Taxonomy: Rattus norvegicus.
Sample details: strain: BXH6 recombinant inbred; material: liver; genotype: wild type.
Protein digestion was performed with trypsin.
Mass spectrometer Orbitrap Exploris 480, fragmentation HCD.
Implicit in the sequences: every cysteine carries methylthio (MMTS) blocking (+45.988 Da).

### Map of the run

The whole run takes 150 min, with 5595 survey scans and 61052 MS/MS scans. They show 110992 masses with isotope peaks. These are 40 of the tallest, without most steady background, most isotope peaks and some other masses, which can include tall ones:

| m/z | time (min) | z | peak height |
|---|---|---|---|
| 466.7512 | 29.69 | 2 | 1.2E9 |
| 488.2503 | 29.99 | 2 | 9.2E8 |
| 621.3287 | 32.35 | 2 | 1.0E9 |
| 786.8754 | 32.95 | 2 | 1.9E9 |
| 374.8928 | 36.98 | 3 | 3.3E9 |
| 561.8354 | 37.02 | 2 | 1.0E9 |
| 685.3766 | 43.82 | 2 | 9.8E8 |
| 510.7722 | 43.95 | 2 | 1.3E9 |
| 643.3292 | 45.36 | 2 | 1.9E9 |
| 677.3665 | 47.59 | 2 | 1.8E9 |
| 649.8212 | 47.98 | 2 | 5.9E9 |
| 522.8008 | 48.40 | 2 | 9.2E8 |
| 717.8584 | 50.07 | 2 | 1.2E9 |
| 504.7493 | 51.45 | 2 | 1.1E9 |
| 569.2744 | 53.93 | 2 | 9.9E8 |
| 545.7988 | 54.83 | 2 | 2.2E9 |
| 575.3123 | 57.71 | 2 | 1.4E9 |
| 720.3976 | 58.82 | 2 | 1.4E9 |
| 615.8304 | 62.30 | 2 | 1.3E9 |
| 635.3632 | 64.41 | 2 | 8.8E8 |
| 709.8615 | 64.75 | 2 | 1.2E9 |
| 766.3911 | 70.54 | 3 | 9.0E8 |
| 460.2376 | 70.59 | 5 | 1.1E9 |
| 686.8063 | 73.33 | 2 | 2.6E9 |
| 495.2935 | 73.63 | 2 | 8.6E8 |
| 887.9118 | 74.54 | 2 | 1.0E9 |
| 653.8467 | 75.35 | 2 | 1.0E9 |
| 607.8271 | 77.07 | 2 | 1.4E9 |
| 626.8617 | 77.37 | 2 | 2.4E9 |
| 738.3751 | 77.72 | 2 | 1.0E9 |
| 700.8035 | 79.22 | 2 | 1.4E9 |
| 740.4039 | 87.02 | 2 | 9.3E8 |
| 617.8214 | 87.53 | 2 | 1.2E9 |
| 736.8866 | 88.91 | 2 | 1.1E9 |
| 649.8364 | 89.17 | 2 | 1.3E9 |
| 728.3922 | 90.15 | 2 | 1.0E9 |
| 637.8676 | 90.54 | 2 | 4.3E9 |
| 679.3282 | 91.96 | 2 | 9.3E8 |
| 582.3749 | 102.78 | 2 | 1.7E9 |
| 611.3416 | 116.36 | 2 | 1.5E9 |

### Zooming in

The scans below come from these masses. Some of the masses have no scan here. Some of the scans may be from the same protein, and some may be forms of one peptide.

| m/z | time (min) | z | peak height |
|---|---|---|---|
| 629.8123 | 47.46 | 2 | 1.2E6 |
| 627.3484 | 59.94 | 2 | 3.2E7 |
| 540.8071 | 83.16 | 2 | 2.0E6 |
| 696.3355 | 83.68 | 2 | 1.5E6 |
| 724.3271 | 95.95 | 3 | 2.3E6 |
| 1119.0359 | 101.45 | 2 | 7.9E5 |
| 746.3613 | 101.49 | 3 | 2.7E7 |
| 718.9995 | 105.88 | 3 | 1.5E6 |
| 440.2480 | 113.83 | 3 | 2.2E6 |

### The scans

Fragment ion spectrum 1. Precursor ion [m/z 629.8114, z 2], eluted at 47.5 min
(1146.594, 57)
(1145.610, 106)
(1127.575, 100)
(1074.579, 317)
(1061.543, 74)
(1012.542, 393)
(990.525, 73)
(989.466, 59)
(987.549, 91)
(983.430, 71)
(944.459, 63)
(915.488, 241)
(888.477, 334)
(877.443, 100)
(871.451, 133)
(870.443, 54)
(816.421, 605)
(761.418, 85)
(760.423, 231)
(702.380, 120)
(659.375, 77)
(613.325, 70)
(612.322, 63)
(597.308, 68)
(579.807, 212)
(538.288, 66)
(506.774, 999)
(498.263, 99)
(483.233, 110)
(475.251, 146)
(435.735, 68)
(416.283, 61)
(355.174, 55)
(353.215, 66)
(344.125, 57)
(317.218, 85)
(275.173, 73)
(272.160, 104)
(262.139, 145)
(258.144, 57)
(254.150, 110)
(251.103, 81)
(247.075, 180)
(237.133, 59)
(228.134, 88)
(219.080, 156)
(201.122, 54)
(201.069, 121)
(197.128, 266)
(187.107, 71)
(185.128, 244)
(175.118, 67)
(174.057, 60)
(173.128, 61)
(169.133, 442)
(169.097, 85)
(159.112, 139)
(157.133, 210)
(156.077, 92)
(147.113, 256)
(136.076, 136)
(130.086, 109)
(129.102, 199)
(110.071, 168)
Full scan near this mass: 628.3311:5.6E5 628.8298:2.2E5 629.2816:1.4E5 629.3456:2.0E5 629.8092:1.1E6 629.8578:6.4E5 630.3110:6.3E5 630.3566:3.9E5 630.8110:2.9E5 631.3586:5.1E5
Rank 1: MDPVNNINVDK (secure)
Source protein: Lipopolysaccharide-responsive and beige-like anchor protein (Lrba, A0A0G2JYR4)
Peaks accounted for:
mz,ion
129.102,y1-H2O
130.086,y1-NH3
147.113,y1
219.080,a2
247.075,b2
262.139,y2
344.125,b3
475.251,y4
498.263,y9-NH3^2
506.774,y9^2
702.380,y6
816.421,y7
915.488,y8
1012.542,y9
1127.575,y10

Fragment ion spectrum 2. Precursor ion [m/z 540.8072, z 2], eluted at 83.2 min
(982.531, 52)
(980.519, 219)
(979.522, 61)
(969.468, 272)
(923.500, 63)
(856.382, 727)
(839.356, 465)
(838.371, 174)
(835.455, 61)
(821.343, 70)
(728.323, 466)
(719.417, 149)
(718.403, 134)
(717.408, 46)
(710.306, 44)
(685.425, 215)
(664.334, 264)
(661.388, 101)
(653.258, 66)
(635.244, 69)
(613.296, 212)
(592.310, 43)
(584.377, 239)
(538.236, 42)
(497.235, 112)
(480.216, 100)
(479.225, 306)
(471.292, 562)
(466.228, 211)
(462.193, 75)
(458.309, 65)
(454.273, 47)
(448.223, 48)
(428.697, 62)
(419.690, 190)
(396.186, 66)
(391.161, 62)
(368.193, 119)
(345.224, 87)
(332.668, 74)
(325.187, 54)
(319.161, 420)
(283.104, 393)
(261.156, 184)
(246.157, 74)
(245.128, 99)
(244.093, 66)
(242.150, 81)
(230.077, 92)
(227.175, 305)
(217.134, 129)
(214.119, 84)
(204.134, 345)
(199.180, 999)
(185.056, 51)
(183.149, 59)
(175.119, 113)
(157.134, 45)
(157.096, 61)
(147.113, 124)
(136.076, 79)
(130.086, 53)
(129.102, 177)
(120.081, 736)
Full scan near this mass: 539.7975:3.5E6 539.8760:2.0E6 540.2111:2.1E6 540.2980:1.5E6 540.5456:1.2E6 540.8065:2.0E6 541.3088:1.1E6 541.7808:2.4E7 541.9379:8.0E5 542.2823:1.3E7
Rank 1: (-17.03)-QGNLTLPLNK (secure)
Source protein: NAD kinase 2, mitochondrial (Nadk2, Q1HCL7)
Peaks accounted for:
mz,ion
129.102,y1-H2O
130.086,y1-NH3
147.113,y1
261.156,y2
283.104,b3
325.187,internal PLN
368.193,a4
396.186,b4
471.292,y4
479.225,b5-H2O
497.235,b5
584.377,y5
592.310,b6-H2O
685.425,y6

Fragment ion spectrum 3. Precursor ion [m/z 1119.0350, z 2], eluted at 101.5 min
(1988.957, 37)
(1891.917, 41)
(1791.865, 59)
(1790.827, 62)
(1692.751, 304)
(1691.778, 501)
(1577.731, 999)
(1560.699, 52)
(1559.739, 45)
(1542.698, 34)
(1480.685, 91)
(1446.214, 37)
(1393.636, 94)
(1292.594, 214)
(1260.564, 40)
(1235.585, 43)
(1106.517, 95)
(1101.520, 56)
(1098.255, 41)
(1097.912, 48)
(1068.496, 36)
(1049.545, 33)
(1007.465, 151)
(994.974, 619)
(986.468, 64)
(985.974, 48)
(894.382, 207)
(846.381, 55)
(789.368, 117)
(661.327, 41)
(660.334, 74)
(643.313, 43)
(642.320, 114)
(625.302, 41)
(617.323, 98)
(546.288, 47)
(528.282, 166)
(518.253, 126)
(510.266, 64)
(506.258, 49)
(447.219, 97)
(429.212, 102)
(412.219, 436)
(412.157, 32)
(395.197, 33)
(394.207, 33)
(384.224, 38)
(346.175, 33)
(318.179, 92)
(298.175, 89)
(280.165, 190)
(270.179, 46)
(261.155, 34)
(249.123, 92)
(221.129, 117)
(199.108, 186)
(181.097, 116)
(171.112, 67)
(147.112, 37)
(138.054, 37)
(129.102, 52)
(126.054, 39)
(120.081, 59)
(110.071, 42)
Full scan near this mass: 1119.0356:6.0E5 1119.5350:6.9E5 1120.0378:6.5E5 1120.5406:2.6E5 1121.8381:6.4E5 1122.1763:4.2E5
Rank 1: TFPTVNPSTGEVICQVAEGNK (secure)
Source protein: Aldehyde dehydrogenase, mitochondrial (Aldh2, P11884)
Peaks accounted for:
mz,ion
120.081,F immonium
129.102,y1-H2O
147.112,y1
171.112,internal VA
181.097,internal PT-H2O
199.108,internal PT
221.129,a2
249.123,b2
261.155,y2
280.165,internal PTV-H2O
298.175,internal PTV
318.179,y3
346.175,b3
412.219,internal PTVN
429.212,b4-H2O
447.219,b4
518.253,y5
528.282,b5-H2O
546.288,b5
617.323,y6
642.320,b6-H2O
643.313,b6-NH3
660.334,b6
789.368,y15^2
846.381,y16^2
894.382,y8
985.974,y19-H2O^2
986.468,y19-NH3^2
994.974,y19^2
1007.465,y9
1068.496,y20^2
1106.517,y10
1235.585,y11
1292.594,y12
1393.636,y13
1480.685,y14
1559.739,y15-H2O
1560.699,y15-NH3
1577.731,y15
1691.778,y16
1790.827,b17
1891.917,y18
1988.957,y19

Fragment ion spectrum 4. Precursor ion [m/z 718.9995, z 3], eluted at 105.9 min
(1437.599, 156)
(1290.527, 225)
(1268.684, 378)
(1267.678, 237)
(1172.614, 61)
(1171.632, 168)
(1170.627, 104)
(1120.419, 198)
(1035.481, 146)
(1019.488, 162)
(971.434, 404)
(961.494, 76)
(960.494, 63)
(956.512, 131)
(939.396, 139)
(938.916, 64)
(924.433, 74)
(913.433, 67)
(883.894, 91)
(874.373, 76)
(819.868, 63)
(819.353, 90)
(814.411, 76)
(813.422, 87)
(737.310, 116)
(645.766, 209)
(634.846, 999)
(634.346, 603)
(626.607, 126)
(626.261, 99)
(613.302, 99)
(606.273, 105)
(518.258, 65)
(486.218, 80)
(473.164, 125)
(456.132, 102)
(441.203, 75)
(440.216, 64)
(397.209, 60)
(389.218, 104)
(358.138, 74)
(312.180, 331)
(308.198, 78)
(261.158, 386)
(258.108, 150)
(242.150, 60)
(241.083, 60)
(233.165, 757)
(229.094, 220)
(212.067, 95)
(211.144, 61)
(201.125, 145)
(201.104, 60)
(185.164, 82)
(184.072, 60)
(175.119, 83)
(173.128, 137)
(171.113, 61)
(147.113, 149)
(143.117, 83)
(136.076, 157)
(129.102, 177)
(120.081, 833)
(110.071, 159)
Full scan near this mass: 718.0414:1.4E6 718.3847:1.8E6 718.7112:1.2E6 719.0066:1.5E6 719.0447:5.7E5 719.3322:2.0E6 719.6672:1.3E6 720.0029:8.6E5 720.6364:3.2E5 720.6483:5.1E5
Rank 1: FIQESIFGLCPHMTEDNK (secure)
Source protein: Protein disulfide-isomerase A3 (Pdia3, P11598)
Peaks accounted for:
mz,ion
110.071,H immonium
120.081,F immonium
129.102,y1-H2O
143.117,internal GL-CO
147.113,y1
171.113,internal GL
173.128,internal SI-CO
201.125,internal SI
233.165,a2
242.150,internal IQ
258.108,internal QE
261.158,b2
389.218,b3
486.218,y8^2
518.258,b4
606.273,y5
645.766,y11^2
737.310,y6
819.353,y14^2
874.373,y7
883.894,y15^2
938.916,b16-H2O^2
939.396,b16-NH3^2
971.434,y8
1120.419,y9
1290.527,y11
1437.599,y12

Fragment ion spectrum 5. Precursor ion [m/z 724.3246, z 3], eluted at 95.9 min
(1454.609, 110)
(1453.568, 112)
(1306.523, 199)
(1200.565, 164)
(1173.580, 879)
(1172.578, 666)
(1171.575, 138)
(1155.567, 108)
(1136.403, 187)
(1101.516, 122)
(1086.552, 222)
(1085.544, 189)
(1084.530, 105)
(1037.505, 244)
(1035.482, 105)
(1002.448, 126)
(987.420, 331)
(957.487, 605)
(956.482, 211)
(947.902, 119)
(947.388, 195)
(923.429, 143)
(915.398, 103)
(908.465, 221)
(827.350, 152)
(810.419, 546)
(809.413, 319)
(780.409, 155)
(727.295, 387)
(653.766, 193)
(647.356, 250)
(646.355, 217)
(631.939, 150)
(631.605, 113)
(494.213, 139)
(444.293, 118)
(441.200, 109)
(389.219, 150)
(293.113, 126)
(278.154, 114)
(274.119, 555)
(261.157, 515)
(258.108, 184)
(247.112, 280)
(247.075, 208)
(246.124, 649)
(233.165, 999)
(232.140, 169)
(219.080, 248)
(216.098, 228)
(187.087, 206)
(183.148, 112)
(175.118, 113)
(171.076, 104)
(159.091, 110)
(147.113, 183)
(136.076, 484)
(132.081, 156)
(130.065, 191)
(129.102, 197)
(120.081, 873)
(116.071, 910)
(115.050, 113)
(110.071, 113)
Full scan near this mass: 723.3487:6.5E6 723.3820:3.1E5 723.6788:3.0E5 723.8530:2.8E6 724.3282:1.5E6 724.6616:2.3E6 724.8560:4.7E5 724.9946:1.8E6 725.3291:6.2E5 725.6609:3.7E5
Against scan 4, this peptide measures about 15.98 Da heavier. Shared peaks include scan 4's b2, b3 and y1. Shifted by that mass, divided by the ion's charge: that scan's y8 to 987.420, y8^2 to 494.213, y9 to 1136.403, y11 to 1306.523, y11^2 to 653.766.
Rank 1: FIQESIFGLCPHM(+15.99)TEDNK (probable)
Source protein: Protein disulfide-isomerase A3 (Pdia3, P11598)
Peaks accounted for:
mz,ion
110.071,H immonium
120.081,F immonium
129.102,y1-H2O
147.113,y1
233.165,a2
261.157,b2
389.219,b3
494.213,y8^2
653.766,y11^2
727.295,y12^2
827.350,y14^2
947.388,b16-NH3^2
987.420,y8
1136.403,y9
1306.523,y11
1453.568,y12

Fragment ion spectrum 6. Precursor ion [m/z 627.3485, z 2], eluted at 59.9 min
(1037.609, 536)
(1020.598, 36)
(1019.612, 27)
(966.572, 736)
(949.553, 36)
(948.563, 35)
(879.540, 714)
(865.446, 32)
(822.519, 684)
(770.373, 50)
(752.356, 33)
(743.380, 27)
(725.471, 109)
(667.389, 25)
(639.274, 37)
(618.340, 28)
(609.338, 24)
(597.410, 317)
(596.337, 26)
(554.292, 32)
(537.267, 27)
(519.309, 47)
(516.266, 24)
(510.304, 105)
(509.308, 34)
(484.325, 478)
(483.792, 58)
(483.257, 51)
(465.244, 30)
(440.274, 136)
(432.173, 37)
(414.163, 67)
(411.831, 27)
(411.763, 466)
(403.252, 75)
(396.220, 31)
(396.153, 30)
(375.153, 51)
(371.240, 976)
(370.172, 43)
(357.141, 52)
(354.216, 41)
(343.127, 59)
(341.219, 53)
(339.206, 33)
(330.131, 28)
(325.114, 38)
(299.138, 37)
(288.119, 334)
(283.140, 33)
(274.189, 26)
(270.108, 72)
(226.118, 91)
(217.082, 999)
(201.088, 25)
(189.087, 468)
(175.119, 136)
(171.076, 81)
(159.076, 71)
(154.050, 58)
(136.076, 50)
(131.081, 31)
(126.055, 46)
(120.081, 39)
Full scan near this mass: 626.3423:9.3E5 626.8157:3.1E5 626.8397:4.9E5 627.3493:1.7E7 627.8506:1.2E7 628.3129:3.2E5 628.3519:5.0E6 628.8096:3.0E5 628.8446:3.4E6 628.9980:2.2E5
Rank 1: SEASGPQLLPVR (secure)
Source protein: NAD kinase 2, mitochondrial (Nadk2, Q1HCL7)
Peaks accounted for:
mz,ion
131.081,internal AS-CO
159.076,internal AS
175.119,y1
189.087,a2
201.088,internal EA
217.082,b2
226.118,internal PQ
270.108,b3-H2O
274.189,y2
283.140,internal GPQ
288.119,b3
339.206,internal PQL
354.216,y3-NH3
357.141,b4-H2O
370.172,internal SGPQ
371.240,y3
375.153,b4
403.252,y7-NH3^2
411.763,y7^2
414.163,b5-H2O
432.173,b5
440.274,y8^2
483.792,y9^2
484.325,y4
510.304,y10-H2O^2
519.309,y10^2
597.410,y5
618.340,prec-H2O^2
639.274,b7-H2O
725.471,y6
752.356,b8-H2O
770.373,b8
822.519,y7
865.446,b9-H2O
879.540,y8
948.563,y9-H2O
949.553,y9-NH3
966.572,y9
1037.609,y10

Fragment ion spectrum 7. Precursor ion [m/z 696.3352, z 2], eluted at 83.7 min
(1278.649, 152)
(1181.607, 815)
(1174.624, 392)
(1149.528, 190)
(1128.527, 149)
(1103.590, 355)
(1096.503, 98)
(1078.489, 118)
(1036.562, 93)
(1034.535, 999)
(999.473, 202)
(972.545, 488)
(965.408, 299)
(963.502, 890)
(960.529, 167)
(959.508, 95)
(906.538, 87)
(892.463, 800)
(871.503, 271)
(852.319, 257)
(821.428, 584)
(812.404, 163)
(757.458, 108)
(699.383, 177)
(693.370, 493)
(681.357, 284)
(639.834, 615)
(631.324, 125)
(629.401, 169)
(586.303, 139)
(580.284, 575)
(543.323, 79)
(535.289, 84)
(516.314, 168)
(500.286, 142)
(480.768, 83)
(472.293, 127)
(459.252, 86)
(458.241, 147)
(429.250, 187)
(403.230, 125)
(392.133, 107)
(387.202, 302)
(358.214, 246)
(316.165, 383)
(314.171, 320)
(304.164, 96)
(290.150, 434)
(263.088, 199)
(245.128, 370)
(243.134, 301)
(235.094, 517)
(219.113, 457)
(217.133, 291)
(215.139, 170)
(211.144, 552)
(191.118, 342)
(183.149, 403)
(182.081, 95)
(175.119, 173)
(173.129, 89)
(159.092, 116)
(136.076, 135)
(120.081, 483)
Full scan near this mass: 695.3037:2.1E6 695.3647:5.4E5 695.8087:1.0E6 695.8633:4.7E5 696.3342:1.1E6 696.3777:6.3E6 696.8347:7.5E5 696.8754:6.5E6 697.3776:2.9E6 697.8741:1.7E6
Rank 1: LEALLDECTNPK (probable)
Source protein: Divergent protein kinase domain 2A (Dipk2a, A0A0G2K1M5)
Peaks accounted for:
mz,ion
215.139,a2
243.134,b2
314.171,b3
459.252,y4
852.319,y7
965.408,y8
1078.489,y9
1149.528,y10
Probably co-isolated: AFAMTNQILVER, 2+, precursor 696.87. Ions: y1 175.119, b2 219.113, b3 290.150, y2 304.164, y3 403.230, y4 516.314, y5 629.401, y6 757.458, y7 871.503, y8 972.545, y9 1103.590, y10 1174.624

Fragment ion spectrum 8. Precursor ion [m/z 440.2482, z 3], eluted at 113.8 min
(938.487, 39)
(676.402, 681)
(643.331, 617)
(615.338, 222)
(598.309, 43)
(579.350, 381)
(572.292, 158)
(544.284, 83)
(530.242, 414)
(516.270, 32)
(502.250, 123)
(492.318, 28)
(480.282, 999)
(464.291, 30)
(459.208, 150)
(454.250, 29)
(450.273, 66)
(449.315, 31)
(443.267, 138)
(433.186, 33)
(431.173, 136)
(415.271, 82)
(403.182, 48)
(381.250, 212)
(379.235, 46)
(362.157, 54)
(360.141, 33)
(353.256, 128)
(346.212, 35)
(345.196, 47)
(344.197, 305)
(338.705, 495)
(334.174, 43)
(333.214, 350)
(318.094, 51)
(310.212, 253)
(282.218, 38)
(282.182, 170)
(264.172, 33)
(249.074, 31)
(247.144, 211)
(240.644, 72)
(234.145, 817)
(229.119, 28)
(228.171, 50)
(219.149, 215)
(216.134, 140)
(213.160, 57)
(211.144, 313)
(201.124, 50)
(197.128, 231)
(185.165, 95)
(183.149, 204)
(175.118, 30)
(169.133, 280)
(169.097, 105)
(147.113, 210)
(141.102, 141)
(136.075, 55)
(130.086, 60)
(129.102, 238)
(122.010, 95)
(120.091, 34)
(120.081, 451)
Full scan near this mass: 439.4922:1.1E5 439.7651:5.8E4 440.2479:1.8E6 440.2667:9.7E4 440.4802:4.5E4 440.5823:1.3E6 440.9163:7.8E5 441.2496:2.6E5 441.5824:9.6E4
Rank 1: APLVCLPVFVSK (secure)
Source protein: Ester hydrolase C11orf54 homolog (Q5U2Q3)
Peaks accounted for:
mz,ion
120.081,F immonium
129.102,y1-H2O
130.086,y1-NH3
141.102,a2
147.113,y1
169.097,b2
169.133,internal PV-CO
183.149,internal PL-CO
185.165,internal LV-CO
197.128,internal PV
211.144,internal PL
213.160,internal LV
216.134,y2-H2O
219.149,internal VF-CO
234.145,y2
240.644,y4^2
247.144,internal VF
249.074,internal VC
264.172,b3-H2O
282.182,b3
310.212,internal PLV
333.214,y3
334.174,internal FVS
338.705,y6^2
344.197,internal PVF
346.212,internal VFV
353.256,a4
360.141,internal CLP
362.157,internal LVC
381.250,b4
443.267,internal PVFV
459.208,internal PLVC
480.282,y4
502.250,a5
530.242,b5
572.292,internal PLVCL
579.350,y5
615.338,y11-H2O^2
643.331,b6
676.402,y6
938.487,y8

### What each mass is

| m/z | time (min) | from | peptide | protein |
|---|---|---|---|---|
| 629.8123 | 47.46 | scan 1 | MDPVNNINVDK | Lrba |
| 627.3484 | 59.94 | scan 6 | SEASGPQLLPVR | Nadk2 |
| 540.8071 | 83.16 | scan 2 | (-17.03)-QGNLTLPLNK | Nadk2 |
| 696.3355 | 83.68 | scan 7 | LEALLDECTNPK | Dipk2a |
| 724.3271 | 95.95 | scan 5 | FIQESIFGLCPHM(+15.99)TEDNK | Pdia3 |
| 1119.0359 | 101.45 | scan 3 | TFPTVNPSTGEVICQVAEGNK | Aldh2 |
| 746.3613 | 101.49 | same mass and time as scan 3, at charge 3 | TFPTVNPSTGEVICQVAEGNK | Aldh2 |
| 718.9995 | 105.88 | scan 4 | FIQESIFGLCPHMTEDNK | Pdia3 |
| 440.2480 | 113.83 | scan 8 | APLVCLPVFVSK | Ester hydrolase C11orf54 homolog (Q5U2Q3) |

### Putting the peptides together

- Scans 2 and 6: 2 peptides of NAD kinase 2, mitochondrial (Nadk2, Q1HCL7). These scans cover residues 245-256 and 324-333 of its 425 residues.